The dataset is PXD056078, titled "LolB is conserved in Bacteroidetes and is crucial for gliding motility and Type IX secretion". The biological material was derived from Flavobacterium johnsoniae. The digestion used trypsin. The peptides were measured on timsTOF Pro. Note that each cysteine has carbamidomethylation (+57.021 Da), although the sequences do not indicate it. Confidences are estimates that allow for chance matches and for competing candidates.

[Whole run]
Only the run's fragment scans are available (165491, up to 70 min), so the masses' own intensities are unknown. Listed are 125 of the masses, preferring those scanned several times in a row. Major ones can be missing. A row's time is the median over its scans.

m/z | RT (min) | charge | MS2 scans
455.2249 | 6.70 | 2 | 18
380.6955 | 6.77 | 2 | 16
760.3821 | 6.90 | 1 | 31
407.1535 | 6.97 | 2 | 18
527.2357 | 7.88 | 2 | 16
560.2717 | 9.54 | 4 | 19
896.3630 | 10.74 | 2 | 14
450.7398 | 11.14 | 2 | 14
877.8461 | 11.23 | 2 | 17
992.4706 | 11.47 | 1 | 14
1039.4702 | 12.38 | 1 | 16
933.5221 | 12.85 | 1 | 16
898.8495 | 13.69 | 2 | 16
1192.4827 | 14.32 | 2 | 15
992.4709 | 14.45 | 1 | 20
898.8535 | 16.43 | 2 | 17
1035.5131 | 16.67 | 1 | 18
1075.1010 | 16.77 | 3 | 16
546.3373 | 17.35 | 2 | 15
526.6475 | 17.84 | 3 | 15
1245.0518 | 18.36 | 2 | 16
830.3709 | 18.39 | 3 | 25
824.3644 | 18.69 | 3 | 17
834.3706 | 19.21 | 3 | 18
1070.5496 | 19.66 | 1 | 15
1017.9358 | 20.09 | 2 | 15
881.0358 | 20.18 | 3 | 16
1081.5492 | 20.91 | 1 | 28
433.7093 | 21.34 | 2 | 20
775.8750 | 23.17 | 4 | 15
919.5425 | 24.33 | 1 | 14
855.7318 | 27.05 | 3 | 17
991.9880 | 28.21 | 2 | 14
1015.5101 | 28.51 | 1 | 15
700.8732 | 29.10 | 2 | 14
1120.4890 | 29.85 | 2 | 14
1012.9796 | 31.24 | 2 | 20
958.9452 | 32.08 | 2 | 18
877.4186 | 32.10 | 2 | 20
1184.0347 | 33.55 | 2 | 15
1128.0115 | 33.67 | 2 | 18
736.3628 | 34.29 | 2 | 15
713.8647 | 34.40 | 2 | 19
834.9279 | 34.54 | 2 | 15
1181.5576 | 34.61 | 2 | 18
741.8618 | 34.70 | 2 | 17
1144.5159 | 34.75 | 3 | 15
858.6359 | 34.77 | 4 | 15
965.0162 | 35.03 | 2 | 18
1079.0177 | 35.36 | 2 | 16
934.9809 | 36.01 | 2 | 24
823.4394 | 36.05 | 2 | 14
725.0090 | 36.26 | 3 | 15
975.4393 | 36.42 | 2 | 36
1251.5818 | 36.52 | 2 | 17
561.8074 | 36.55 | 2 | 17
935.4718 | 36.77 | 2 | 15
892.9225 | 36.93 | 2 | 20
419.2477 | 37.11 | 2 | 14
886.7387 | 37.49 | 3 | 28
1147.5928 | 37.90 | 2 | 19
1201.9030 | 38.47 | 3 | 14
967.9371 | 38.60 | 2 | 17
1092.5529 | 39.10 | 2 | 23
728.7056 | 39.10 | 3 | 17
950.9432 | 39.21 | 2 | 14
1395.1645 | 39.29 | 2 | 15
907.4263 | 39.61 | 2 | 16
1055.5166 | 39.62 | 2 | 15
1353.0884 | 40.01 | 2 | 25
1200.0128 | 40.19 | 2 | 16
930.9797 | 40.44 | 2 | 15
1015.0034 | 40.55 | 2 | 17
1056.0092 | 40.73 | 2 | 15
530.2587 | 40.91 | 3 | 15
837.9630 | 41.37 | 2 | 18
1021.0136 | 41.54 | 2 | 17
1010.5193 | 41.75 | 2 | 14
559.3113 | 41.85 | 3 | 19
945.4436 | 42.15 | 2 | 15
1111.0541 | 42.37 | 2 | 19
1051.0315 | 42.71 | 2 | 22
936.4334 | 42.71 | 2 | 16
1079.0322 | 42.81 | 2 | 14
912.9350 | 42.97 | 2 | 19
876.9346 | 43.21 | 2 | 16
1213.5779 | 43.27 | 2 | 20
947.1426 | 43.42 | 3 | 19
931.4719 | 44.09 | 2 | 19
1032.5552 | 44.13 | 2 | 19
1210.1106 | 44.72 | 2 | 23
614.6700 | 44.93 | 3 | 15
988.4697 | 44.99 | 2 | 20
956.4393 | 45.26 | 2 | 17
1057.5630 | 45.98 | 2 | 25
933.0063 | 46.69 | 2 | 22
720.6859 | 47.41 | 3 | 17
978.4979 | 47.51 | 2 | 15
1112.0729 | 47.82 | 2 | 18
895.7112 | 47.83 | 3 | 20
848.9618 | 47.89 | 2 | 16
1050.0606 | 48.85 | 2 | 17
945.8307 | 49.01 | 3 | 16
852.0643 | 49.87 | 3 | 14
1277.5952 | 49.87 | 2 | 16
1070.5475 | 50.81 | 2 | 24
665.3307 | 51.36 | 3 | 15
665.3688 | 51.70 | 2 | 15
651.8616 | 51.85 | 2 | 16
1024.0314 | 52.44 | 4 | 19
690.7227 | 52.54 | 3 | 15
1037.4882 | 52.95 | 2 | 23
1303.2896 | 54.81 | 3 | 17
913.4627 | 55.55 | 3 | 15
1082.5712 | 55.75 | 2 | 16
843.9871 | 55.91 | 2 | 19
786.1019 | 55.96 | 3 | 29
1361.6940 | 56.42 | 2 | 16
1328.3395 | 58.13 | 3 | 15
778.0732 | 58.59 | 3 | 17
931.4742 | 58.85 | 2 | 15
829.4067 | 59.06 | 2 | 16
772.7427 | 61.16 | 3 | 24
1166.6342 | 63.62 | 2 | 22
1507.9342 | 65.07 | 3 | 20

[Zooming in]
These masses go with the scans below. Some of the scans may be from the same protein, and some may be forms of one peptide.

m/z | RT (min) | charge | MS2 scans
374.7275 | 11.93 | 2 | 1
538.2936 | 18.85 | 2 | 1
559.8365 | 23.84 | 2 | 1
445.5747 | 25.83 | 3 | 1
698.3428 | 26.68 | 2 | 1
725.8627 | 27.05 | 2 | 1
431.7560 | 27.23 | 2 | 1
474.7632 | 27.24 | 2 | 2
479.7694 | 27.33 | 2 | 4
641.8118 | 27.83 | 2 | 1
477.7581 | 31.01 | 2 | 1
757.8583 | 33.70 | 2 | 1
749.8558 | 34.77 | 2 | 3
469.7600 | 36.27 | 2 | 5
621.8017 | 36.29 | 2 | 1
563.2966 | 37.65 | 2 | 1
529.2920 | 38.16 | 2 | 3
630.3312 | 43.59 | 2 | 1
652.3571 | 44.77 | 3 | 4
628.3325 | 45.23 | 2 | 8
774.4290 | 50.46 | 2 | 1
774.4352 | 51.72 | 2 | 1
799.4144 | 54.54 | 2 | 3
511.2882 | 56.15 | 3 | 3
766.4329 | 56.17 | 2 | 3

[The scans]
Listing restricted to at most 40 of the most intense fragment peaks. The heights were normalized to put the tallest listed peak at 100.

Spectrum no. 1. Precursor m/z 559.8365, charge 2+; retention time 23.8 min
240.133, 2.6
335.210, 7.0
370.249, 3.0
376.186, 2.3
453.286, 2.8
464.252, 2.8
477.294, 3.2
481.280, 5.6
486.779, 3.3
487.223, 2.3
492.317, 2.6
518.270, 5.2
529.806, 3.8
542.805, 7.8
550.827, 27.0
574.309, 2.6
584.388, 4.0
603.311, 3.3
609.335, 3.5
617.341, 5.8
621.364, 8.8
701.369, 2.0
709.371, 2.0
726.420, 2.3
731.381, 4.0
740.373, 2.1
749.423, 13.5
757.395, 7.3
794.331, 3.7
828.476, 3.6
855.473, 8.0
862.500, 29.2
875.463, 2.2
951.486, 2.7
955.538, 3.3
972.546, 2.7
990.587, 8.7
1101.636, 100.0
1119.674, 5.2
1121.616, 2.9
Candidate: QKLQEFVVK
Probability: 99%
Close rivals: nothing close
Identified fragments:
240.133, 2.6 (b2-NH3)
335.210, 7.0 (?)
370.249, 3.0 (b3)
376.186, 2.3 (internal EFV)
453.286, 2.8 (?)
464.252, 2.8 (?)
477.294, 3.2 (?)
481.280, 5.6 (b4-NH3)
486.779, 3.3 (b8^2)
487.223, 2.3 (?)
492.317, 2.6 (y4)
518.270, 5.2 (?)
529.806, 3.8 (?)
542.805, 7.8 (?)
550.827, 27.0 (precursor-H2O^2)
574.309, 2.6 (?)
584.388, 4.0 (?)
603.311, 3.3 (?)
609.335, 3.5 (b5-H2O)
617.341, 5.8 (?)
621.364, 8.8 (y5)
701.369, 2.0 (?)
709.371, 2.0 (?)
726.420, 2.3 (?)
731.381, 4.0 (?)
740.373, 2.1 (?)
749.423, 13.5 (y6)
757.395, 7.3 (b6-NH3)
794.331, 3.7 (?)
828.476, 3.6 (?)
855.473, 8.0 (b7-H2O)
862.500, 29.2 (y7)
875.463, 2.2 (?)
951.486, 2.7 (?)
955.538, 3.3 (b8-NH3)
972.546, 2.7 (b8)
990.587, 8.7 (y8)
1101.636, 100.0 (?)
1119.674, 5.2 (?)
1121.616, 2.9 (?)

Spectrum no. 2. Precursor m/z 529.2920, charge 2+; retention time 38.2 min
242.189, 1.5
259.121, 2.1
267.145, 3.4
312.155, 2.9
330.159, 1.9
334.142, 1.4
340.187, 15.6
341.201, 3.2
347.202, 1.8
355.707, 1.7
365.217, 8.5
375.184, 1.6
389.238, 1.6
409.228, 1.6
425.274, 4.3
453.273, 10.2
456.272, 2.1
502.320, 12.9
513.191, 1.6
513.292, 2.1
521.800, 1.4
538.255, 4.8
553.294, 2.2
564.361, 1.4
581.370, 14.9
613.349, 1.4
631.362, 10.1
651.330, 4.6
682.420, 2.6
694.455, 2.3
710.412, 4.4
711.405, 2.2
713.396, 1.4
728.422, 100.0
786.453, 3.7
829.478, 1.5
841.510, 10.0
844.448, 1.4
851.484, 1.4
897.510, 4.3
Candidate: ESLPELLKE
Probability: 99%
Close rivals: nothing close
Identified fragments:
242.189, 1.5 (?)
259.121, 2.1 (?)
267.145, 3.4 (?)
312.155, 2.9 (b3-H2O)
330.159, 1.9 (?)
334.142, 1.4 (?)
340.187, 15.6 (internal LPE)
341.201, 3.2 (?)
347.202, 1.8 (?)
355.707, 1.7 (y6-H2O^2)
365.217, 8.5 (?)
375.184, 1.6 (?)
389.238, 1.6 (y3)
409.228, 1.6 (?)
425.274, 4.3 (?)
453.273, 10.2 (?)
456.272, 2.1 (?)
502.320, 12.9 (y4)
513.191, 1.6 (?)
513.292, 2.1 (?)
521.800, 1.4 (?)
538.255, 4.8 (b5-H2O)
553.294, 2.2 (?)
564.361, 1.4 (?)
581.370, 14.9 (?)
613.349, 1.4 (y5-H2O)
631.362, 10.1 (y5)
651.330, 4.6 (b6-H2O)
682.420, 2.6 (?)
694.455, 2.3 (?)
710.412, 4.4 (y6-H2O)
711.405, 2.2 (y6-NH3)
713.396, 1.4 (?)
728.422, 100.0 (y6)
786.453, 3.7 (?)
829.478, 1.5 (?)
841.510, 10.0 (y7)
844.448, 1.4 (?)
851.484, 1.4 (?)
897.510, 4.3 (?)

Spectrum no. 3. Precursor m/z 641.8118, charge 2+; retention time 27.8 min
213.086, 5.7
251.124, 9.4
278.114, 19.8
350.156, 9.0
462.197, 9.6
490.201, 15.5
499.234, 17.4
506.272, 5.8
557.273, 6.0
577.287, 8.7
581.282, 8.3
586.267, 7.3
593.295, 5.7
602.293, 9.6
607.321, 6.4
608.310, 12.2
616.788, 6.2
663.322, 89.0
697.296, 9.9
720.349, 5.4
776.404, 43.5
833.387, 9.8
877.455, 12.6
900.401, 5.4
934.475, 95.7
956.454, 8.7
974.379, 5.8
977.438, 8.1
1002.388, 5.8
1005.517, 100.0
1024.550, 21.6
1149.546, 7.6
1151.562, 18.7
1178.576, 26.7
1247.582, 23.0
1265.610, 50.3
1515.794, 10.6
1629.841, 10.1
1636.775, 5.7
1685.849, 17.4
Candidate: NYAGTISSQWR
Probability: 99%
Close rivals: nothing close
Identified fragments:
213.086, 5.7 (?)
251.124, 9.4 (?)
278.114, 19.8 (b2)
350.156, 9.0 (?)
462.197, 9.6 (?)
490.201, 15.5 (?)
499.234, 17.4 (?)
506.272, 5.8 (?)
557.273, 6.0 (?)
577.287, 8.7 (?)
581.282, 8.3 (?)
586.267, 7.3 (?)
593.295, 5.7 (?)
602.293, 9.6 (b6-H2O)
607.321, 6.4 (?)
608.310, 12.2 (?)
616.788, 6.2 (?)
663.322, 89.0 (y5)
697.296, 9.9 (?)
720.349, 5.4 (?)
776.404, 43.5 (y6)
833.387, 9.8 (?)
877.455, 12.6 (y7)
900.401, 5.4 (?)
934.475, 95.7 (y8)
956.454, 8.7 (?)
974.379, 5.8 (?)
977.438, 8.1 (?)
1002.388, 5.8 (?)
1005.517, 100.0 (y9)
1024.550, 21.6 (?)
1149.546, 7.6 (?)
1151.562, 18.7 (?)
1178.576, 26.7 (?)
1247.582, 23.0 (?)
1265.610, 50.3 (?)
1515.794, 10.6 (?)
1629.841, 10.1 (?)
1636.775, 5.7 (?)
1685.849, 17.4 (?)

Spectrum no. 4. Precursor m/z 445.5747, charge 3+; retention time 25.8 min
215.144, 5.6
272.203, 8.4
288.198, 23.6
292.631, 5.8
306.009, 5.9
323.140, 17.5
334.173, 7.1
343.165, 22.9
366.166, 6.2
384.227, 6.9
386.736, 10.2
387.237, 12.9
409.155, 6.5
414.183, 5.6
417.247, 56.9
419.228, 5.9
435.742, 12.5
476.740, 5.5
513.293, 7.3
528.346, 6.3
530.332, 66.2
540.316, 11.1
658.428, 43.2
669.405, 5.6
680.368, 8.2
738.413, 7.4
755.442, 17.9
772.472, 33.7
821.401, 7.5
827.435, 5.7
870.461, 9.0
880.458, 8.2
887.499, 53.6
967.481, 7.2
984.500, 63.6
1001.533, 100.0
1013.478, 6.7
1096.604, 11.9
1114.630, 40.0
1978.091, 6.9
Candidate: GYINDNKIELR
Probability: 99%
Close rivals: nothing close
Identified fragments:
215.144, 5.6 (?)
272.203, 8.4 (?)
288.198, 23.6 (y2)
292.631, 5.8 (?)
306.009, 5.9 (?)
323.140, 17.5 (?)
334.173, 7.1 (b3)
343.165, 22.9 (internal IND)
366.166, 6.2 (?)
384.227, 6.9 (?)
386.736, 10.2 (y6^2)
387.237, 12.9 (?)
409.155, 6.5 (?)
414.183, 5.6 (?)
417.247, 56.9 (y3)
419.228, 5.9 (?)
435.742, 12.5 (y7-NH3^2)
476.740, 5.5 (?)
513.293, 7.3 (?)
528.346, 6.3 (?)
530.332, 66.2 (y4)
540.316, 11.1 (?)
658.428, 43.2 (y5)
669.405, 5.6 (?)
680.368, 8.2 (?)
738.413, 7.4 (?)
755.442, 17.9 (y6-NH3)
772.472, 33.7 (y6)
821.401, 7.5 (?)
827.435, 5.7 (?)
870.461, 9.0 (y7-NH3)
880.458, 8.2 (?)
887.499, 53.6 (y7)
967.481, 7.2 (?)
984.500, 63.6 (y8-NH3)
1001.533, 100.0 (y8)
1013.478, 6.7 (?)
1096.604, 11.9 (y9-H2O)
1114.630, 40.0 (y9)
1978.091, 6.9 (?)

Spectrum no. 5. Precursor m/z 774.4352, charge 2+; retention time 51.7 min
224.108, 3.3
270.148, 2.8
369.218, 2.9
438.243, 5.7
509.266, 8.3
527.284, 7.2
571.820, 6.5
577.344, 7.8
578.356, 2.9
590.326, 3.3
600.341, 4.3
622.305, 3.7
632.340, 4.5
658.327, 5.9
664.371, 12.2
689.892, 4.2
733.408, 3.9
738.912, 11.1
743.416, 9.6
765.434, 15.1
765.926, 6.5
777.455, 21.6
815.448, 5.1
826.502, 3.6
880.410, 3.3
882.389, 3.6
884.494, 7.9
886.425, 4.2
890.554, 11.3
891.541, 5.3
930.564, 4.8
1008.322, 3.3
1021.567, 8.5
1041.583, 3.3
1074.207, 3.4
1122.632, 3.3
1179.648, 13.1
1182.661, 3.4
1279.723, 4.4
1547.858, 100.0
Candidate: APTVGTMLLSGIM[Oxidation]LK
Probability: 99%
Close rivals: nothing close
Identified fragments:
224.108, 3.3 (?)
270.148, 2.8 (b3)
369.218, 2.9 (b4)
438.243, 5.7 (?)
509.266, 8.3 (b6-H2O)
527.284, 7.2 (b6)
571.820, 6.5 (?)
577.344, 7.8 (y5)
578.356, 2.9 (?)
590.326, 3.3 (y11^2)
600.341, 4.3 (?)
622.305, 3.7 (?)
632.340, 4.5 (?)
658.327, 5.9 (b7)
664.371, 12.2 (y6)
689.892, 4.2 (?)
733.408, 3.9 (?)
738.912, 11.1 (y14^2)
743.416, 9.6 (?)
765.434, 15.1 (precursor-H2O^2)
765.926, 6.5 (precursor-NH3^2)
777.455, 21.6 (y7)
815.448, 5.1 (?)
826.502, 3.6 (?)
880.410, 3.3 (?)
882.389, 3.6 (?)
884.494, 7.9 (b9)
886.425, 4.2 (?)
890.554, 11.3 (y8)
891.541, 5.3 (?)
930.564, 4.8 (?)
1008.322, 3.3 (?)
1021.567, 8.5 (y9)
1041.583, 3.3 (?)
1074.207, 3.4 (?)
1122.632, 3.3 (y10)
1179.648, 13.1 (y11)
1182.661, 3.4 (?)
1279.723, 4.4 (?)
1547.858, 100.0 (precursor)

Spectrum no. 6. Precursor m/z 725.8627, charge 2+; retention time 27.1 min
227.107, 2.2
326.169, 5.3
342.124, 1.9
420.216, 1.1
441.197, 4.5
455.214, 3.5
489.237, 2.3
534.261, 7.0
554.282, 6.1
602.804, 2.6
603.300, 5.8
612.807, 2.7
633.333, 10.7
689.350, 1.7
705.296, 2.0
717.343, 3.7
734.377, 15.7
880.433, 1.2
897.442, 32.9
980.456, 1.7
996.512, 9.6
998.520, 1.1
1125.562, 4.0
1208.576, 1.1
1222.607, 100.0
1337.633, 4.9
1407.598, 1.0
Candidate: IDPEVYTVNSGTR
Probability: 99%
Close rivals: nothing close
Identified fragments:
227.107, 2.2 (?)
326.169, 5.3 (b3)
342.124, 1.9 (?)
420.216, 1.1 (y4)
441.197, 4.5 (internal DPEV)
455.214, 3.5 (b4)
489.237, 2.3 (internal PEVY)
534.261, 7.0 (y5)
554.282, 6.1 (b5)
602.804, 2.6 (y11-H2O^2)
603.300, 5.8 (y11-NH3^2)
612.807, 2.7 (?)
633.333, 10.7 (y6)
689.350, 1.7 (a6)
705.296, 2.0 (?)
717.343, 3.7 (b6)
734.377, 15.7 (y7)
880.433, 1.2 (?)
897.442, 32.9 (y8)
980.456, 1.7 (?)
996.512, 9.6 (y9)
998.520, 1.1 (?)
1125.562, 4.0 (y10)
1208.576, 1.1 (?)
1222.607, 100.0 (y11)
1337.633, 4.9 (y12)
1407.598, 1.0 (?)

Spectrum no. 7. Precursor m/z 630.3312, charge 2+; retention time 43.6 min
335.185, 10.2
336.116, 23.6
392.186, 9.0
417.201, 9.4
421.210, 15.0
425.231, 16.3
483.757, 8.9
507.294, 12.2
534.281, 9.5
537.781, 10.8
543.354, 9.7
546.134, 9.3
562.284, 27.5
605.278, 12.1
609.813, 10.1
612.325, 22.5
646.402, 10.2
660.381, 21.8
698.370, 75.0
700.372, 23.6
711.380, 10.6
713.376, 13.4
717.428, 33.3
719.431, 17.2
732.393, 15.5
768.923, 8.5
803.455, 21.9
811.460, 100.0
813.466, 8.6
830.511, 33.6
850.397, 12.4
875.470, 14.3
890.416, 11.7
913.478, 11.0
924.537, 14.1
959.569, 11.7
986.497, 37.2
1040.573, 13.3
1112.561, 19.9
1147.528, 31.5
Candidate: GYDLISYISTK
Probability: 90%
Close rivals: nothing close
Identified fragments:
335.185, 10.2 (?)
336.116, 23.6 (b3)
392.186, 9.0 (?)
417.201, 9.4 (?)
421.210, 15.0 (?)
425.231, 16.3 (?)
483.757, 8.9 (?)
507.294, 12.2 (?)
534.281, 9.5 (?)
537.781, 10.8 (?)
543.354, 9.7 (?)
546.134, 9.3 (?)
562.284, 27.5 (b5)
605.278, 12.1 (?)
609.813, 10.1 (?)
612.325, 22.5 (?)
646.402, 10.2 (?)
660.381, 21.8 (?)
698.370, 75.0 (y6)
700.372, 23.6 (?)
711.380, 10.6 (?)
713.376, 13.4 (?)
717.428, 33.3 (?)
719.431, 17.2 (?)
732.393, 15.5 (?)
768.923, 8.5 (?)
803.455, 21.9 (?)
811.460, 100.0 (y7)
813.466, 8.6 (?)
830.511, 33.6 (?)
850.397, 12.4 (?)
875.470, 14.3 (?)
890.416, 11.7 (?)
913.478, 11.0 (?)
924.537, 14.1 (y8)
959.569, 11.7 (?)
986.497, 37.2 (?)
1040.573, 13.3 (?)
1112.561, 19.9 (?)
1147.528, 31.5 (?)

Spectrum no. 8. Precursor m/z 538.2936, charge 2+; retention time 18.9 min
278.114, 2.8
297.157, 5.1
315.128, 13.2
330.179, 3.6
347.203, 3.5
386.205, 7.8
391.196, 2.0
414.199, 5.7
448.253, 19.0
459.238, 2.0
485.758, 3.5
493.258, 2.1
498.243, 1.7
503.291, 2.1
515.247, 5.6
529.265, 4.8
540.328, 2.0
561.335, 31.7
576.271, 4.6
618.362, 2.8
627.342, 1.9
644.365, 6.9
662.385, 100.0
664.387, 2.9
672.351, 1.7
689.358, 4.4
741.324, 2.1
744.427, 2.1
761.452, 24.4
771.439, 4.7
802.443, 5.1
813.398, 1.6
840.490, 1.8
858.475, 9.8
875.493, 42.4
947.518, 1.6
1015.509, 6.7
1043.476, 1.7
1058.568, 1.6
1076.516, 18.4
Candidate: AENVTLTTAR
Probability: 99%
Close rivals: nothing close
Identified fragments:
278.114, 2.8 (?)
297.157, 5.1 (?)
315.128, 13.2 (b3)
330.179, 3.6 (y3-NH3)
347.203, 3.5 (y3)
386.205, 7.8 (a4)
391.196, 2.0 (?)
414.199, 5.7 (b4)
448.253, 19.0 (y4)
459.238, 2.0 (?)
485.758, 3.5 (?)
493.258, 2.1 (?)
498.243, 1.7 (?)
503.291, 2.1 (?)
515.247, 5.6 (b5)
529.265, 4.8 (?)
540.328, 2.0 (?)
561.335, 31.7 (y5)
576.271, 4.6 (?)
618.362, 2.8 (?)
627.342, 1.9 (?)
644.365, 6.9 (y6-H2O)
662.385, 100.0 (y6)
664.387, 2.9 (?)
672.351, 1.7 (?)
689.358, 4.4 (?)
741.324, 2.1 (?)
744.427, 2.1 (y7-NH3)
761.452, 24.4 (y7)
771.439, 4.7 (?)
802.443, 5.1 (?)
813.398, 1.6 (b8-NH3)
840.490, 1.8 (?)
858.475, 9.8 (y8-NH3)
875.493, 42.4 (y8)
947.518, 1.6 (?)
1015.509, 6.7 (?)
1043.476, 1.7 (?)
1058.568, 1.6 (?)
1076.516, 18.4 (?)

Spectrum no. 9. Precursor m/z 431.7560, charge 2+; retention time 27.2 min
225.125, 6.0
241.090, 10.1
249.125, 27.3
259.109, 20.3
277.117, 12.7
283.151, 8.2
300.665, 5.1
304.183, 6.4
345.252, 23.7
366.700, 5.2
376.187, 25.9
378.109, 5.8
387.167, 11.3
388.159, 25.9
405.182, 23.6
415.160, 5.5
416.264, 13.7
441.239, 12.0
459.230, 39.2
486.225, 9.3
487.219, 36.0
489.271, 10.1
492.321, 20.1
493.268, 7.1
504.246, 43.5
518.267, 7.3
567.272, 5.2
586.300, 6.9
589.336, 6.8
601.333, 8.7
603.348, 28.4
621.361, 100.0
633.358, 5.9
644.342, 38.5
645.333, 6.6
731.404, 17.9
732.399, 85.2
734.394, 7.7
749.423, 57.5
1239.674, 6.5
Compared with scan 1, this peptide measures about 256.16 Da lighter. Shared peaks include scan 1's y4, y5 and y6.
Candidate: LQEFVVK
Probability: 95%
Close rivals: nothing close
Identified fragments:
225.125, 6.0 (b2-NH3)
241.090, 10.1 (?)
249.125, 27.3 (?)
259.109, 20.3 (?)
277.117, 12.7 (?)
283.151, 8.2 (?)
300.665, 5.1 (?)
304.183, 6.4 (?)
345.252, 23.7 (y3)
366.700, 5.2 (y6-NH3^2)
376.187, 25.9 (internal EFV)
378.109, 5.8 (?)
387.167, 11.3 (internal QEF-H2O)
388.159, 25.9 (?)
405.182, 23.6 (internal QEF)
415.160, 5.5 (?)
416.264, 13.7 (?)
441.239, 12.0 (?)
459.230, 39.2 (?)
486.225, 9.3 (?)
487.219, 36.0 (?)
489.271, 10.1 (?)
492.321, 20.1 (y4)
493.268, 7.1 (?)
504.246, 43.5 (internal QEFV)
518.267, 7.3 (b4)
567.272, 5.2 (?)
586.300, 6.9 (?)
589.336, 6.8 (?)
601.333, 8.7 (?)
603.348, 28.4 (y5-H2O)
621.361, 100.0 (y5)
633.358, 5.9 (?)
644.342, 38.5 (?)
645.333, 6.6 (?)
731.404, 17.9 (?)
732.399, 85.2 (y6-NH3)
734.394, 7.7 (?)
749.423, 57.5 (y6)
1239.674, 6.5 (?)

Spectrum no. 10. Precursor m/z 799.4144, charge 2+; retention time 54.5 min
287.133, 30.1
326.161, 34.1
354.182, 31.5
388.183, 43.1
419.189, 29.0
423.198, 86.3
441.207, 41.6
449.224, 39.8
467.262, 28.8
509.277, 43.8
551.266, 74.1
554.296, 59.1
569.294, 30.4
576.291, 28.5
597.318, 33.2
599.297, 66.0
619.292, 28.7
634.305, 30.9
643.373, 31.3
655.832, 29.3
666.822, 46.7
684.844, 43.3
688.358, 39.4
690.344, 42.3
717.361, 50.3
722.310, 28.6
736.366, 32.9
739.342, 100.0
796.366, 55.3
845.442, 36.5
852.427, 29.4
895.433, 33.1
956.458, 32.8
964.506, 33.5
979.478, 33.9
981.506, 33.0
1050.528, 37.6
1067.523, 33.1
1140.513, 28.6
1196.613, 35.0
Candidate: no peptide assigned

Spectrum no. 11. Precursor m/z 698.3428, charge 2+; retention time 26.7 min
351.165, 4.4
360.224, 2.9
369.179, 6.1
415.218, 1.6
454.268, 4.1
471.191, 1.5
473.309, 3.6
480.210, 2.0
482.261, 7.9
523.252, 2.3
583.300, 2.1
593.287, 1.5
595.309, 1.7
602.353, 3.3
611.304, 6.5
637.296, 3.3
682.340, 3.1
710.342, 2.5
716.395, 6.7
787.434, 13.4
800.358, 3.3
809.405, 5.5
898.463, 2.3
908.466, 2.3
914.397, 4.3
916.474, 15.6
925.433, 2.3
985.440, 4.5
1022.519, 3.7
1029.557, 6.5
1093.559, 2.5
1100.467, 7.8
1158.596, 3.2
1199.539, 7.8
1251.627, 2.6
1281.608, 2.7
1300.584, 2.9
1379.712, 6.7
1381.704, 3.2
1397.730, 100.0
Candidate: NSTANVVDGDYIK
Probability: 90%
Close rivals: nothing close
Identified fragments:
351.165, 4.4 (?)
360.224, 2.9 (?)
369.179, 6.1 (?)
415.218, 1.6 (?)
454.268, 4.1 (?)
471.191, 1.5 (b5-NH3)
473.309, 3.6 (?)
480.210, 2.0 (?)
482.261, 7.9 (?)
523.252, 2.3 (?)
583.300, 2.1 (?)
593.287, 1.5 (?)
595.309, 1.7 (y5)
602.353, 3.3 (?)
611.304, 6.5 (?)
637.296, 3.3 (?)
682.340, 3.1 (?)
710.342, 2.5 (y6)
716.395, 6.7 (?)
787.434, 13.4 (?)
800.358, 3.3 (?)
809.405, 5.5 (y7)
898.463, 2.3 (?)
908.466, 2.3 (y8)
914.397, 4.3 (?)
916.474, 15.6 (?)
925.433, 2.3 (?)
985.440, 4.5 (?)
1022.519, 3.7 (y9)
1029.557, 6.5 (?)
1093.559, 2.5 (y10)
1100.467, 7.8 (?)
1158.596, 3.2 (?)
1199.539, 7.8 (?)
1251.627, 2.6 (?)
1281.608, 2.7 (y12)
1300.584, 2.9 (?)
1379.712, 6.7 (?)
1381.704, 3.2 (?)
1397.730, 100.0 (?)

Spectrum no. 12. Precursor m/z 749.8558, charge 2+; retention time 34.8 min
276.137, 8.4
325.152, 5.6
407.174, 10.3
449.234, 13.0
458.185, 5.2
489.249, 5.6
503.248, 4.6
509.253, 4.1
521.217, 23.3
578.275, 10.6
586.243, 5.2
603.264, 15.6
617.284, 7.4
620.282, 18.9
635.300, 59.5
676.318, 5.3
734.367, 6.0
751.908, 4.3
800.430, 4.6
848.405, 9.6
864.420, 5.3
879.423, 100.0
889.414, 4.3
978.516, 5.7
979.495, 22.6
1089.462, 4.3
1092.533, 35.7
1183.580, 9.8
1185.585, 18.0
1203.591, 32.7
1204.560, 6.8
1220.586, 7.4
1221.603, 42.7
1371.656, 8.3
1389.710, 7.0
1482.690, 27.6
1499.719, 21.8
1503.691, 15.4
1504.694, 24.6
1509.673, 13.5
Candidate: MFQNVMLGETNSK
Probability: 99%
Close rivals: nothing close
Identified fragments:
276.137, 8.4 (?)
325.152, 5.6 (?)
407.174, 10.3 (b3)
449.234, 13.0 (y4)
458.185, 5.2 (?)
489.249, 5.6 (?)
503.248, 4.6 (?)
509.253, 4.1 (?)
521.217, 23.3 (b4)
578.275, 10.6 (y5)
586.243, 5.2 (?)
603.264, 15.6 (b5-NH3)
617.284, 7.4 (y6-H2O)
620.282, 18.9 (b5)
635.300, 59.5 (y6)
676.318, 5.3 (?)
734.367, 6.0 (?)
751.908, 4.3 (?)
800.430, 4.6 (?)
848.405, 9.6 (?)
864.420, 5.3 (b7)
879.423, 100.0 (y8)
889.414, 4.3 (?)
978.516, 5.7 (?)
979.495, 22.6 (?)
1089.462, 4.3 (?)
1092.533, 35.7 (y10)
1183.580, 9.8 (?)
1185.585, 18.0 (?)
1203.591, 32.7 (?)
1204.560, 6.8 (?)
1220.586, 7.4 (y11)
1221.603, 42.7 (?)
1371.656, 8.3 (?)
1389.710, 7.0 (?)
1482.690, 27.6 (?)
1499.719, 21.8 (?)
1503.691, 15.4 (?)
1504.694, 24.6 (?)
1509.673, 13.5 (?)

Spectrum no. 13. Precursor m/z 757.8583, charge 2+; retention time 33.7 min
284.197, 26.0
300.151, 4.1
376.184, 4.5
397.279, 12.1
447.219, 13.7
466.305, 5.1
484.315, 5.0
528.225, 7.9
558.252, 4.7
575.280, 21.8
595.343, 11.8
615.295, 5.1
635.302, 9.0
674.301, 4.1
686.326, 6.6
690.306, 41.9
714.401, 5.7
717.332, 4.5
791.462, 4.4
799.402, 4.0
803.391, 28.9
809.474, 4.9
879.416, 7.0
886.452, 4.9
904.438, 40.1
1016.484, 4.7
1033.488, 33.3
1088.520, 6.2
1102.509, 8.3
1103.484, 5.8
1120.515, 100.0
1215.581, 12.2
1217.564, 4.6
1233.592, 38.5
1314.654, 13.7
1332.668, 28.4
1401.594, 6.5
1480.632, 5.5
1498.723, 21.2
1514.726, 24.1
Candidate: M[Oxidation]FQNVMLGETNSK
Probability: 35%
Close rivals: MFQNVM[Oxidation]LGETNSK 20%
The doubt is over which residue is modified.
Identified fragments for the first candidate:
284.197, 26.0 (?)
300.151, 4.1 (?)
376.184, 4.5 (?)
397.279, 12.1 (?)
447.219, 13.7 (?)
466.305, 5.1 (?)
484.315, 5.0 (?)
528.225, 7.9 (?)
558.252, 4.7 (?)
575.280, 21.8 (?)
595.343, 11.8 (?)
615.295, 5.1 (?)
635.302, 9.0 (y6)
674.301, 4.1 (?)
686.326, 6.6 (?)
690.306, 41.9 (?)
714.401, 5.7 (?)
717.332, 4.5 (?)
791.462, 4.4 (?)
799.402, 4.0 (?)
803.391, 28.9 (?)
809.474, 4.9 (?)
879.416, 7.0 (y8)
886.452, 4.9 (?)
904.438, 40.1 (?)
1016.484, 4.7 (?)
1033.488, 33.3 (?)
1088.520, 6.2 (?)
1102.509, 8.3 (?)
1103.484, 5.8 (?)
1120.515, 100.0 (?)
1215.581, 12.2 (?)
1217.564, 4.6 (b11-CH4SO)
1233.592, 38.5 (?)
1314.654, 13.7 (?)
1332.668, 28.4 (?)
1401.594, 6.5 (?)
1480.632, 5.5 (?)
1498.723, 21.2 (?)
1514.726, 24.1 (?)

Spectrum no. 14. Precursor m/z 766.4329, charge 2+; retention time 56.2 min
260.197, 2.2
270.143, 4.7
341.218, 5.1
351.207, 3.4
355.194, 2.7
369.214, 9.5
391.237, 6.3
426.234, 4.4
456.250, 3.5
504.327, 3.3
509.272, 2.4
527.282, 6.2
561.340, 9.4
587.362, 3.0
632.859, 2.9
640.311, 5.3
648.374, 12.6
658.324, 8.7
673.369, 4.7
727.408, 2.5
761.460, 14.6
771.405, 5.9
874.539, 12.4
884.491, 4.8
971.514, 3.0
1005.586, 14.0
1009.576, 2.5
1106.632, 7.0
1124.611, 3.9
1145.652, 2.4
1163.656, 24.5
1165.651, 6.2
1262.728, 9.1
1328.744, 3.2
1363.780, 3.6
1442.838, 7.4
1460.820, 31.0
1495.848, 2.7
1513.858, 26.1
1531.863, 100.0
Against scan 5, the neutral mass is about 16.00 Da lighter. Shared peaks include that scan's b3, b4, b6, b7 and b9. Moved by the same mass: that scan's y5 to 561.34, y6 to 648.37, y7 to 761.46, y8 to 874.54, y10 to 1106.63.
Candidate: APTVGTMLLSGIMLK
Probability: 99%
Close rivals: nothing close
Identified fragments:
260.197, 2.2 (y2)
270.143, 4.7 (b3)
341.218, 5.1 (a4)
351.207, 3.4 (b4-H2O)
355.194, 2.7 (?)
369.214, 9.5 (b4)
391.237, 6.3 (y3)
426.234, 4.4 (b5)
456.250, 3.5 (?)
504.327, 3.3 (y4)
509.272, 2.4 (b6-H2O)
527.282, 6.2 (b6)
561.340, 9.4 (y5)
587.362, 3.0 (?)
632.859, 2.9 (?)
640.311, 5.3 (b7-H2O)
648.374, 12.6 (y6)
658.324, 8.7 (b7)
673.369, 4.7 (?)
727.408, 2.5 (?)
761.460, 14.6 (y7)
771.405, 5.9 (b8)
874.539, 12.4 (y8)
884.491, 4.8 (b9)
971.514, 3.0 (b10)
1005.586, 14.0 (y9)
1009.576, 2.5 (?)
1106.632, 7.0 (y10)
1124.611, 3.9 (?)
1145.652, 2.4 (y11-H2O)
1163.656, 24.5 (y11)
1165.651, 6.2 (?)
1262.728, 9.1 (y12)
1328.744, 3.2 (?)
1363.780, 3.6 (y13)
1442.838, 7.4 (?)
1460.820, 31.0 (y14)
1495.848, 2.7 (?)
1513.858, 26.1 (?)
1531.863, 100.0 (precursor)

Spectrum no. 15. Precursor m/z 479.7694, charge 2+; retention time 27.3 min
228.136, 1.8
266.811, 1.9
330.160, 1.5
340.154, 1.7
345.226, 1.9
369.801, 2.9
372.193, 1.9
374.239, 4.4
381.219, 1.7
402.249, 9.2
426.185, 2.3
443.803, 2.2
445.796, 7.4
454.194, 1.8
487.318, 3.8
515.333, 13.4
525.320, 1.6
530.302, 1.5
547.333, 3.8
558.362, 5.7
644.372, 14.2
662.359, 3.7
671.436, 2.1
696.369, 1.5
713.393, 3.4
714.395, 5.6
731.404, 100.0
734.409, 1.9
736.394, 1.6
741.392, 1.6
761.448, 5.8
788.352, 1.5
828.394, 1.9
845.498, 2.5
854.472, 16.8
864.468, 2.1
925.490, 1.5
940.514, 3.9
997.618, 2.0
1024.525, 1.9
Candidate: NISELGGIR
Probability: 99%
Close rivals: nothing close
Identified fragments:
228.136, 1.8 (b2)
266.811, 1.9 (?)
330.160, 1.5 (?)
340.154, 1.7 (?)
345.226, 1.9 (y3)
369.801, 2.9 (?)
372.193, 1.9 (?)
374.239, 4.4 (?)
381.219, 1.7 (?)
402.249, 9.2 (y4)
426.185, 2.3 (?)
443.803, 2.2 (?)
445.796, 7.4 (?)
454.194, 1.8 (?)
487.318, 3.8 (?)
515.333, 13.4 (y5)
525.320, 1.6 (?)
530.302, 1.5 (?)
547.333, 3.8 (?)
558.362, 5.7 (?)
644.372, 14.2 (y6)
662.359, 3.7 (?)
671.436, 2.1 (?)
696.369, 1.5 (?)
713.393, 3.4 (y7-H2O)
714.395, 5.6 (?)
731.404, 100.0 (y7)
734.409, 1.9 (?)
736.394, 1.6 (?)
741.392, 1.6 (?)
761.448, 5.8 (?)
788.352, 1.5 (?)
828.394, 1.9 (?)
845.498, 2.5 (?)
854.472, 16.8 (?)
864.468, 2.1 (?)
925.490, 1.5 (?)
940.514, 3.9 (?)
997.618, 2.0 (?)
1024.525, 1.9 (?)

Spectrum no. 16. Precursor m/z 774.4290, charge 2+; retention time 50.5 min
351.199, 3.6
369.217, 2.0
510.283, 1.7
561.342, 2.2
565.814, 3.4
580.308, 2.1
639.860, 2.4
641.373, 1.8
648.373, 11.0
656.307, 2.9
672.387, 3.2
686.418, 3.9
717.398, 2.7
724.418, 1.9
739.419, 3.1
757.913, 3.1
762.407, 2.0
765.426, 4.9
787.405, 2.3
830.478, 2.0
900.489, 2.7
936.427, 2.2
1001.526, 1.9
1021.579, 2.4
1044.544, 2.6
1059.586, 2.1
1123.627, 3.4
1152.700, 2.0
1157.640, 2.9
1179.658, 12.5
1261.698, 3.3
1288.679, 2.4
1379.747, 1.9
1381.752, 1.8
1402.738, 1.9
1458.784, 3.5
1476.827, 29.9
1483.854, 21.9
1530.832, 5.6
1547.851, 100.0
The same precursor as scan 5. A modification may sit on another residue here, which would move the fragments between the two sites. Recurring here: that scan's b4, y9 and y11.
Candidate: APTVGTM[Oxidation]LLSGIMLK
Probability: 99%
Close rivals: nothing close
Identified fragments:
351.199, 3.6 (b4-H2O)
369.217, 2.0 (b4)
510.283, 1.7 (?)
561.342, 2.2 (y5)
565.814, 3.4 (?)
580.308, 2.1 (?)
639.860, 2.4 (y12^2)
641.373, 1.8 (?)
648.373, 11.0 (y6)
656.307, 2.9 (b7-H2O)
672.387, 3.2 (?)
686.418, 3.9 (?)
717.398, 2.7 (?)
724.418, 1.9 (?)
739.419, 3.1 (?)
757.913, 3.1 (?)
762.407, 2.0 (?)
765.426, 4.9 (precursor-H2O^2)
787.405, 2.3 (b8)
830.478, 2.0 (?)
900.489, 2.7 (b9)
936.427, 2.2 (?)
1001.526, 1.9 (?)
1021.579, 2.4 (y9)
1044.544, 2.6 (b11)
1059.586, 2.1 (?)
1123.627, 3.4 (?)
1152.700, 2.0 (?)
1157.640, 2.9 (b12)
1179.658, 12.5 (y11)
1261.698, 3.3 (y12-NH3)
1288.679, 2.4 (b13)
1379.747, 1.9 (y13)
1381.752, 1.8 (?)
1402.738, 1.9 (?)
1458.784, 3.5 (y14-H2O)
1476.827, 29.9 (y14)
1483.854, 21.9 (?)
1530.832, 5.6 (?)
1547.851, 100.0 (precursor)

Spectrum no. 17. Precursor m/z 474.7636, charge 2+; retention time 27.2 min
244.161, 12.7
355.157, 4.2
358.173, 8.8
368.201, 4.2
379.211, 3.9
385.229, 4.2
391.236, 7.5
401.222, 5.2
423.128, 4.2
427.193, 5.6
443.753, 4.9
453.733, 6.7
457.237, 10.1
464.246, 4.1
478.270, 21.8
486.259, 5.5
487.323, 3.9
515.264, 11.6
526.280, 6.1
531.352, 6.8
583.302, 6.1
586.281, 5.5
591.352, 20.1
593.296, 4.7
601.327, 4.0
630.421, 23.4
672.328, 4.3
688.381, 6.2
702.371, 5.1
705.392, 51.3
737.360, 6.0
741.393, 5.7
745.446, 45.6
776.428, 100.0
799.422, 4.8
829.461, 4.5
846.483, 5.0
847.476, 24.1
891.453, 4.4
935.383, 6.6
Candidate: TAANISFPK
Probability: 99%
Close rivals: nothing close
Identified fragments:
244.161, 12.7 (y2)
355.157, 4.2 (?)
358.173, 8.8 (b4)
368.201, 4.2 (?)
379.211, 3.9 (?)
385.229, 4.2 (?)
391.236, 7.5 (y3)
401.222, 5.2 (?)
423.128, 4.2 (?)
427.193, 5.6 (?)
443.753, 4.9 (?)
453.733, 6.7 (?)
457.237, 10.1 (?)
464.246, 4.1 (?)
478.270, 21.8 (y4)
486.259, 5.5 (?)
487.323, 3.9 (?)
515.264, 11.6 (?)
526.280, 6.1 (?)
531.352, 6.8 (?)
583.302, 6.1 (?)
586.281, 5.5 (?)
591.352, 20.1 (y5)
593.296, 4.7 (?)
601.327, 4.0 (?)
630.421, 23.4 (?)
672.328, 4.3 (?)
688.381, 6.2 (?)
702.371, 5.1 (?)
705.392, 51.3 (y6)
737.360, 6.0 (?)
741.393, 5.7 (?)
745.446, 45.6 (?)
776.428, 100.0 (y7)
799.422, 4.8 (?)
829.461, 4.5 (y8-H2O)
846.483, 5.0 (?)
847.476, 24.1 (y8)
891.453, 4.4 (?)
935.383, 6.6 (?)

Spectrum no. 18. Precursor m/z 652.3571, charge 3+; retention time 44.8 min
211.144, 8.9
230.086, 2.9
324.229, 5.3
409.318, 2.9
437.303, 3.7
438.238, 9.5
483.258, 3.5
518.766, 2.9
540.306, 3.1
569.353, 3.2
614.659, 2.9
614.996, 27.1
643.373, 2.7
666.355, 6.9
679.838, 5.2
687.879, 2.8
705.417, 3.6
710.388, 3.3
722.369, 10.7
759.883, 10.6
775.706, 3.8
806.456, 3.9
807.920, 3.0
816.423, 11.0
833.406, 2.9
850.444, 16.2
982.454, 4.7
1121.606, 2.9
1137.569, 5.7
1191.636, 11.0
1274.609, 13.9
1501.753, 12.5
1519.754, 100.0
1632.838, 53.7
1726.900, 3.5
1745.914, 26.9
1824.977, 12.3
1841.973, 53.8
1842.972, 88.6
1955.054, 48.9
Candidate: IPIIPFHTWQANVYQK
Probability: 99%
Close rivals: nothing close
Identified fragments:
211.144, 8.9 (b2)
230.086, 2.9 (?)
324.229, 5.3 (b3)
409.318, 2.9 (?)
437.303, 3.7 (?)
438.238, 9.5 (y3)
483.258, 3.5 (?)
518.766, 2.9 (y8^2)
540.306, 3.1 (?)
569.353, 3.2 (?)
614.659, 2.9 (y15^3)
614.996, 27.1 (?)
643.373, 2.7 (?)
666.355, 6.9 (?)
679.838, 5.2 (?)
687.879, 2.8 (?)
705.417, 3.6 (?)
710.388, 3.3 (?)
722.369, 10.7 (?)
759.883, 10.6 (y12^2)
775.706, 3.8 (?)
806.456, 3.9 (?)
807.920, 3.0 (y13-NH3^2)
816.423, 11.0 (y13^2)
833.406, 2.9 (y7-NH3)
850.444, 16.2 (y7)
982.454, 4.7 (?)
1121.606, 2.9 (?)
1137.569, 5.7 (y9)
1191.636, 11.0 (?)
1274.609, 13.9 (?)
1501.753, 12.5 (?)
1519.754, 100.0 (?)
1632.838, 53.7 (?)
1726.900, 3.5 (y14-H2O)
1745.914, 26.9 (?)
1824.977, 12.3 (?)
1841.973, 53.8 (y15)
1842.972, 88.6 (y15 13C)
1955.054, 48.9 (precursor)

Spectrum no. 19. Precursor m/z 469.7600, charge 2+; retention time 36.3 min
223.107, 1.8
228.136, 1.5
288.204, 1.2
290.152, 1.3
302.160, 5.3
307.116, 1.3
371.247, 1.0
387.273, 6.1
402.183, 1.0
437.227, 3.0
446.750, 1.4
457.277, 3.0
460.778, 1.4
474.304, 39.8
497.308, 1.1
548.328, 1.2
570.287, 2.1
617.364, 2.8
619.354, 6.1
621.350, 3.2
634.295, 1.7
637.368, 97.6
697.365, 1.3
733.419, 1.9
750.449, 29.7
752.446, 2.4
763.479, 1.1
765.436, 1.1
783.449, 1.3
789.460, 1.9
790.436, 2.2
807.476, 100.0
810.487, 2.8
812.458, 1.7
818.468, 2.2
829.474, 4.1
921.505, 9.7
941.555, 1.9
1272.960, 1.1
Candidate: MGLYSVIR
Probability: 99%
Close rivals: nothing close
Identified fragments:
223.107, 1.8 (?)
228.136, 1.5 (?)
288.204, 1.2 (y2)
290.152, 1.3 (?)
302.160, 5.3 (?)
307.116, 1.3 (?)
371.247, 1.0 (?)
387.273, 6.1 (y3)
402.183, 1.0 (?)
437.227, 3.0 (?)
446.750, 1.4 (?)
457.277, 3.0 (y4-NH3)
460.778, 1.4 (?)
474.304, 39.8 (y4)
497.308, 1.1 (?)
548.328, 1.2 (?)
570.287, 2.1 (?)
617.364, 2.8 (?)
619.354, 6.1 (y5-H2O)
621.350, 3.2 (?)
634.295, 1.7 (?)
637.368, 97.6 (y5)
697.365, 1.3 (?)
733.419, 1.9 (y6-NH3)
750.449, 29.7 (y6)
752.446, 2.4 (?)
763.479, 1.1 (?)
765.436, 1.1 (?)
783.449, 1.3 (?)
789.460, 1.9 (y7-H2O)
790.436, 2.2 (?)
807.476, 100.0 (y7)
810.487, 2.8 (?)
812.458, 1.7 (?)
818.468, 2.2 (?)
829.474, 4.1 (?)
921.505, 9.7 (?)
941.555, 1.9 (?)
1272.960, 1.1 (?)

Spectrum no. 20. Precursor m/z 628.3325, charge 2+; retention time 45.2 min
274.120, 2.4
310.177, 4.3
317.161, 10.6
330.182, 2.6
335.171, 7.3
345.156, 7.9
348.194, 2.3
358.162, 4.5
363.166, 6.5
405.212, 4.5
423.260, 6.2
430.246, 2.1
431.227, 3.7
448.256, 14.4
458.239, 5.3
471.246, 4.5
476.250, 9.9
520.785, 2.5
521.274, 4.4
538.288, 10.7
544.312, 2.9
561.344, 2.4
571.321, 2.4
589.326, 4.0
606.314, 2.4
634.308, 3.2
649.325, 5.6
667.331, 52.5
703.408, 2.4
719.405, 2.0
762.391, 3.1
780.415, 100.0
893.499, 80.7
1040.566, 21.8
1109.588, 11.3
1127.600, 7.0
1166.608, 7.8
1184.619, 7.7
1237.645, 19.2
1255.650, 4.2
Candidate: AGSFLIEDLYK
Probability: 99%
Close rivals: nothing close
Identified fragments:
274.120, 2.4 (?)
310.177, 4.3 (y2)
317.161, 10.6 (?)
330.182, 2.6 (internal SFL-H2O)
335.171, 7.3 (a4)
345.156, 7.9 (b4-H2O)
348.194, 2.3 (internal SFL)
358.162, 4.5 (internal IED)
363.166, 6.5 (b4)
405.212, 4.5 (internal GSFL)
423.260, 6.2 (y3)
430.246, 2.1 (?)
431.227, 3.7 (?)
448.256, 14.4 (a5)
458.239, 5.3 (b5-H2O)
471.246, 4.5 (internal LIED)
476.250, 9.9 (b5)
520.785, 2.5 (y8^2)
521.274, 4.4 (?)
538.288, 10.7 (y4)
544.312, 2.9 (?)
561.344, 2.4 (?)
571.321, 2.4 (b6-H2O)
589.326, 4.0 (?)
606.314, 2.4 (?)
634.308, 3.2 (?)
649.325, 5.6 (y5-H2O)
667.331, 52.5 (y5)
703.408, 2.4 (?)
719.405, 2.0 (?)
762.391, 3.1 (?)
780.415, 100.0 (y6)
893.499, 80.7 (y7)
1040.566, 21.8 (y8)
1109.588, 11.3 (y9-H2O)
1127.600, 7.0 (y9)
1166.608, 7.8 (y10-H2O)
1184.619, 7.7 (y10)
1237.645, 19.2 (?)
1255.650, 4.2 (precursor)

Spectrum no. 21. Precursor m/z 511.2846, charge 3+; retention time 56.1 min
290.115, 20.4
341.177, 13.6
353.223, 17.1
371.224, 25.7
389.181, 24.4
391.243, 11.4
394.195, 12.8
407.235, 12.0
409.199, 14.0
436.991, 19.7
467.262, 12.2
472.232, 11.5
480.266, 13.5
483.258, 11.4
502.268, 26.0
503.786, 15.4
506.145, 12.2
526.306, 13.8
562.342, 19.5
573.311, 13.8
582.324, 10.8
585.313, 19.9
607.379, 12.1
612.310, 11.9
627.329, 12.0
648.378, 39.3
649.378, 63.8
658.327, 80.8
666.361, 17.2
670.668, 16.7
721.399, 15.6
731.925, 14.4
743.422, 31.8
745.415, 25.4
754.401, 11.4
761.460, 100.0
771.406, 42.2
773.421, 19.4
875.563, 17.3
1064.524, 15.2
The same neutral mass as scan 14, in a different charge state and at about the same time. Recurring here: that scan's b7, b8, y3, y6 and y7.
Candidate: APTVGTMLLSGIMLK
Probability: 90%
Close rivals: nothing close
Identified fragments:
290.115, 20.4 (?)
341.177, 13.6 (?)
353.223, 17.1 (?)
371.224, 25.7 (?)
389.181, 24.4 (?)
391.243, 11.4 (y3)
394.195, 12.8 (?)
407.235, 12.0 (?)
409.199, 14.0 (?)
436.991, 19.7 (?)
467.262, 12.2 (?)
472.232, 11.5 (?)
480.266, 13.5 (?)
483.258, 11.4 (?)
502.268, 26.0 (?)
503.786, 15.4 (?)
506.145, 12.2 (?)
526.306, 13.8 (?)
562.342, 19.5 (?)
573.311, 13.8 (?)
582.324, 10.8 (y11^2)
585.313, 19.9 (?)
607.379, 12.1 (?)
612.310, 11.9 (?)
627.329, 12.0 (?)
648.378, 39.3 (y6)
649.378, 63.8 (?)
658.327, 80.8 (b7)
666.361, 17.2 (?)
670.668, 16.7 (?)
721.399, 15.6 (?)
731.925, 14.4 (?)
743.422, 31.8 (?)
745.415, 25.4 (?)
754.401, 11.4 (?)
761.460, 100.0 (y7)
771.406, 42.2 (b8)
773.421, 19.4 (?)
875.563, 17.3 (?)
1064.524, 15.2 (?)

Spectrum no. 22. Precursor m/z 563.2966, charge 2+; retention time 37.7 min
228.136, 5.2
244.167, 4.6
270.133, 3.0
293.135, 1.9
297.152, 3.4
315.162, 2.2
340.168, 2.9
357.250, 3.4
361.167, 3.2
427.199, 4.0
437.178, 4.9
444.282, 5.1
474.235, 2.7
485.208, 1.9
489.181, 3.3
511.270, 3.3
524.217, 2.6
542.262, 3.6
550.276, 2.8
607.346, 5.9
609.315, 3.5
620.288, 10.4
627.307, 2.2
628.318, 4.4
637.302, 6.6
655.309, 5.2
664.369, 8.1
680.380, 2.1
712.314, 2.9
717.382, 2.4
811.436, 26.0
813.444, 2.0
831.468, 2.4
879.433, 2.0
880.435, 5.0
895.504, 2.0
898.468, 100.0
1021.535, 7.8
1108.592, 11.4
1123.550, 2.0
Candidate: NISFGYSLPK
Probability: 99%
Close rivals: nothing close
Identified fragments:
228.136, 5.2 (b2)
244.167, 4.6 (y2)
270.133, 3.0 (?)
293.135, 1.9 (?)
297.152, 3.4 (?)
315.162, 2.2 (?)
340.168, 2.9 (?)
357.250, 3.4 (y3)
361.167, 3.2 (?)
427.199, 4.0 (?)
437.178, 4.9 (?)
444.282, 5.1 (y4)
474.235, 2.7 (?)
485.208, 1.9 (?)
489.181, 3.3 (?)
511.270, 3.3 (?)
524.217, 2.6 (?)
542.262, 3.6 (?)
550.276, 2.8 (?)
607.346, 5.9 (y5)
609.315, 3.5 (?)
620.288, 10.4 (?)
627.307, 2.2 (?)
628.318, 4.4 (?)
637.302, 6.6 (?)
655.309, 5.2 (?)
664.369, 8.1 (y6)
680.380, 2.1 (?)
712.314, 2.9 (?)
717.382, 2.4 (?)
811.436, 26.0 (y7)
813.444, 2.0 (?)
831.468, 2.4 (?)
879.433, 2.0 (?)
880.435, 5.0 (?)
895.504, 2.0 (?)
898.468, 100.0 (y8)
1021.535, 7.8 (?)
1108.592, 11.4 (?)
1123.550, 2.0 (?)

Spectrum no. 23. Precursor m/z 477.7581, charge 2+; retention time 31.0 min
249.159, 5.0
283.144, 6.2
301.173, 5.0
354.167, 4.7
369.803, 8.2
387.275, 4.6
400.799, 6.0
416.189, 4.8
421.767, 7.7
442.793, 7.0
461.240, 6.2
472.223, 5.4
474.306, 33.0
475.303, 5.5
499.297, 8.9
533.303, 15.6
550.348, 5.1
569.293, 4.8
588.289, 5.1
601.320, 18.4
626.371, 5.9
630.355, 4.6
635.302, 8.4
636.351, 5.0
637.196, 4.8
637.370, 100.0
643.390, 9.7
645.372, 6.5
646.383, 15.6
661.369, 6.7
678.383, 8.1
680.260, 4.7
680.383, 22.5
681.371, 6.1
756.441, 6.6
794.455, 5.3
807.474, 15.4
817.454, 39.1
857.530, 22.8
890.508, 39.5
Against scan 19, this peptide measures about 16.00 Da heavier. Recurring here: that scan's y3, y4, y5 and y7.
Candidate: M[Oxidation]GLYSVIR
Probability: 99%
Close rivals: nothing close
Identified fragments:
249.159, 5.0 (?)
283.144, 6.2 (?)
301.173, 5.0 (?)
354.167, 4.7 (?)
369.803, 8.2 (?)
387.275, 4.6 (y3)
400.799, 6.0 (?)
416.189, 4.8 (?)
421.767, 7.7 (?)
442.793, 7.0 (?)
461.240, 6.2 (?)
472.223, 5.4 (?)
474.306, 33.0 (y4)
475.303, 5.5 (?)
499.297, 8.9 (?)
533.303, 15.6 (?)
550.348, 5.1 (?)
569.293, 4.8 (?)
588.289, 5.1 (?)
601.320, 18.4 (?)
626.371, 5.9 (?)
630.355, 4.6 (?)
635.302, 8.4 (?)
636.351, 5.0 (?)
637.196, 4.8 (?)
637.370, 100.0 (y5)
643.390, 9.7 (?)
645.372, 6.5 (?)
646.383, 15.6 (?)
661.369, 6.7 (?)
678.383, 8.1 (?)
680.260, 4.7 (?)
680.383, 22.5 (?)
681.371, 6.1 (?)
756.441, 6.6 (?)
794.455, 5.3 (?)
807.474, 15.4 (y7)
817.454, 39.1 (?)
857.530, 22.8 (?)
890.508, 39.5 (?)

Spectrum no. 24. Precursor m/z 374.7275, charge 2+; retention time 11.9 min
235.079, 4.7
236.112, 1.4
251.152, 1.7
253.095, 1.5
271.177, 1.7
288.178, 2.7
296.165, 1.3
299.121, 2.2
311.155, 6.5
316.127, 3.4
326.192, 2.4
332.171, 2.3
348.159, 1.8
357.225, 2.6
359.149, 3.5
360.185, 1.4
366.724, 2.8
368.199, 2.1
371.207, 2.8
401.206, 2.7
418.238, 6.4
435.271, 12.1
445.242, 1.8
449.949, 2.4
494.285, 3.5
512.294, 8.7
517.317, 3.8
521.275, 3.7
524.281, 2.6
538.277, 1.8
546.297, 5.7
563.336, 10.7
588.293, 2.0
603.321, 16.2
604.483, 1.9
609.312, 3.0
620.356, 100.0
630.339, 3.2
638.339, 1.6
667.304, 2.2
Candidate: KGFLAGR
Probability: 70%
Close rivals: nothing close
Identified fragments:
235.079, 4.7 (?)
236.112, 1.4 (?)
251.152, 1.7 (?)
253.095, 1.5 (?)
271.177, 1.7 (?)
288.178, 2.7 (?)
296.165, 1.3 (?)
299.121, 2.2 (?)
311.155, 6.5 (?)
316.127, 3.4 (?)
326.192, 2.4 (?)
332.171, 2.3 (?)
348.159, 1.8 (?)
357.225, 2.6 (?)
359.149, 3.5 (?)
360.185, 1.4 (?)
366.724, 2.8 (?)
368.199, 2.1 (?)
371.207, 2.8 (?)
401.206, 2.7 (?)
418.238, 6.4 (?)
435.271, 12.1 (?)
445.242, 1.8 (?)
449.949, 2.4 (?)
494.285, 3.5 (?)
512.294, 8.7 (?)
517.317, 3.8 (b5)
521.275, 3.7 (?)
524.281, 2.6 (?)
538.277, 1.8 (?)
546.297, 5.7 (y5-NH3)
563.336, 10.7 (y5)
588.293, 2.0 (?)
603.321, 16.2 (y6-NH3)
604.483, 1.9 (?)
609.312, 3.0 (?)
620.356, 100.0 (y6)
630.339, 3.2 (?)
638.339, 1.6 (?)
667.304, 2.2 (?)

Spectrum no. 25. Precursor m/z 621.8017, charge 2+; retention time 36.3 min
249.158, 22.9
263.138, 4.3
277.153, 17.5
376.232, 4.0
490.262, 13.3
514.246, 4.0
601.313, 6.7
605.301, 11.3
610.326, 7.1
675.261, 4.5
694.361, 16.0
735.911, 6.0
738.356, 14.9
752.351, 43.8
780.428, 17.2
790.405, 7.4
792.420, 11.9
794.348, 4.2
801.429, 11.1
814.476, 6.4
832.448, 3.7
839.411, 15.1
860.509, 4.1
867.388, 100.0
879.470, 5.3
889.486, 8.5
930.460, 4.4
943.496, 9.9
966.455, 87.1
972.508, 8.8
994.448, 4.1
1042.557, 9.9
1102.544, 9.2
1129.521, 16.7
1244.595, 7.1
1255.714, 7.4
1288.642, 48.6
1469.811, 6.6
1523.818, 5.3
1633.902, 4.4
Candidate: LYVDFDESVR
Probability: 99%
Close rivals: nothing close
Identified fragments:
249.158, 22.9 (a2)
263.138, 4.3 (internal YV)
277.153, 17.5 (b2)
376.232, 4.0 (?)
490.262, 13.3 (y4)
514.246, 4.0 (?)
601.313, 6.7 (?)
605.301, 11.3 (?)
610.326, 7.1 (?)
675.261, 4.5 (?)
694.361, 16.0 (?)
735.911, 6.0 (?)
738.356, 14.9 (?)
752.351, 43.8 (y6)
780.428, 17.2 (?)
790.405, 7.4 (?)
792.420, 11.9 (?)
794.348, 4.2 (?)
801.429, 11.1 (?)
814.476, 6.4 (?)
832.448, 3.7 (?)
839.411, 15.1 (?)
860.509, 4.1 (?)
867.388, 100.0 (y7)
879.470, 5.3 (?)
889.486, 8.5 (?)
930.460, 4.4 (?)
943.496, 9.9 (?)
966.455, 87.1 (y8)
972.508, 8.8 (?)
994.448, 4.1 (?)
1042.557, 9.9 (?)
1102.544, 9.2 (?)
1129.521, 16.7 (y9)
1244.595, 7.1 (?)
1255.714, 7.4 (?)
1288.642, 48.6 (?)
1469.811, 6.6 (?)
1523.818, 5.3 (?)
1633.902, 4.4 (?)

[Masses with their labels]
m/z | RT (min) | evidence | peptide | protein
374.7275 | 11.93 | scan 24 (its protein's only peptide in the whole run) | KGFLAGR (uncertain) | histidine kinase (A0A1M5U730), if the peptide is right (rests on one peptide)
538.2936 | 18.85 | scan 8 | AENVTLTTAR | Lipoprotein (A0A1M5NWZ3)
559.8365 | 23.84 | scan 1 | QKLQEFVVK | Lipoprotein (A0A1M5NWZ3)
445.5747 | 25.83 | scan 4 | GYINDNKIELR | Lipoprotein (A0A1M5NWZ3)
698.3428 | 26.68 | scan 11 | NSTANVVDGDYIK | SusC-like TonB-dependent receptor (A5FDB2)
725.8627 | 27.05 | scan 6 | IDPEVYTVNSGTR | SusC-like TonB-dependent receptor (A5FDB2)
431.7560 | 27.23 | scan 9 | LQEFVVK | Lipoprotein (A0A1M5NWZ3)
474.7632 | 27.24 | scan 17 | TAANISFPK | Lipoprotein (A0A1M5NWZ3)
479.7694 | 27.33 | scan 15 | NISELGGIR | NADH dehydrogenase subunit M (A0A1M5H613)
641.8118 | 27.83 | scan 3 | NYAGTISSQWR | SusC-like TonB-dependent receptor (A5FDB2)
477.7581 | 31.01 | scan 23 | M[Oxidation]GLYSVIR | NADH dehydrogenase subunit M (A0A1M5H613)
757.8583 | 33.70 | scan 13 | M[Oxidation]FQNVMLGETNSK (only a guess) | NADH dehydrogenase subunit M (A0A1M5H613), if the peptide is right
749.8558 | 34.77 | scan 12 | MFQNVMLGETNSK | NADH dehydrogenase subunit M (A0A1M5H613)
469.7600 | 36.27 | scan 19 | MGLYSVIR | NADH dehydrogenase subunit M (A0A1M5H613)
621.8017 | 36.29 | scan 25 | LYVDFDESVR | SusC-like TonB-dependent receptor (A5FDB2)
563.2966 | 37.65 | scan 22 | NISFGYSLPK | SusC-like TonB-dependent receptor (A5FDB2)
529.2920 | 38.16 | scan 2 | ESLPELLKE | Lipoprotein (A0A1M5NWZ3)
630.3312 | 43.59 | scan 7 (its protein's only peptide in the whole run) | GYDLISYISTK | Acyl-(Acyl carrier protein)-like protein (A5FN71) (rests on one peptide)
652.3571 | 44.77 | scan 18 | IPIIPFHTWQANVYQK | NADH dehydrogenase subunit M (A0A1M5H613)
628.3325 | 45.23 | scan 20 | AGSFLIEDLYK | NADH dehydrogenase subunit M (A0A1M5H613)
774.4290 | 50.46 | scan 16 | APTVGTM[Oxidation]LLSGIMLK | NADH dehydrogenase subunit M (A0A1M5H613)
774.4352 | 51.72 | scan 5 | APTVGTMLLSGIM[Oxidation]LK | NADH dehydrogenase subunit M (A0A1M5H613)
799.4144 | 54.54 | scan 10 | unassigned | -
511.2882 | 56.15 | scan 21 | APTVGTMLLSGIMLK | NADH dehydrogenase subunit M (A0A1M5H613)
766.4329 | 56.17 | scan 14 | APTVGTMLLSGIMLK | NADH dehydrogenase subunit M (A0A1M5H613)

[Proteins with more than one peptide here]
- Scans 1, 2, 4, 8, 9 and 17: 6 peptides of Lipoprotein (SAMN05444388_105153, A0A1M5NWZ3). These scans cover residues 26-34, 44-64, 77-85 and 127-135 of its 135 residues.
- Scans 3, 6, 11, 22 and 25: 5 peptides of SusC-like TonB-dependent receptor (Fjoh_3802, A5FDB2). These scans cover residues 1108-1141, 1144-1153 and 1183-1195 of its 1211 residues.
- Scans 5, 12, 14, 15, 16, 18, 19, 20, 21 and 23: 6 peptides of NADH dehydrogenase subunit M (SAMN05444388_101716, A0A1M5H613). These scans cover residues 182-192, 215-253, 350-358 and 419-431 of its 483 residues. Scan 13 may belong here too.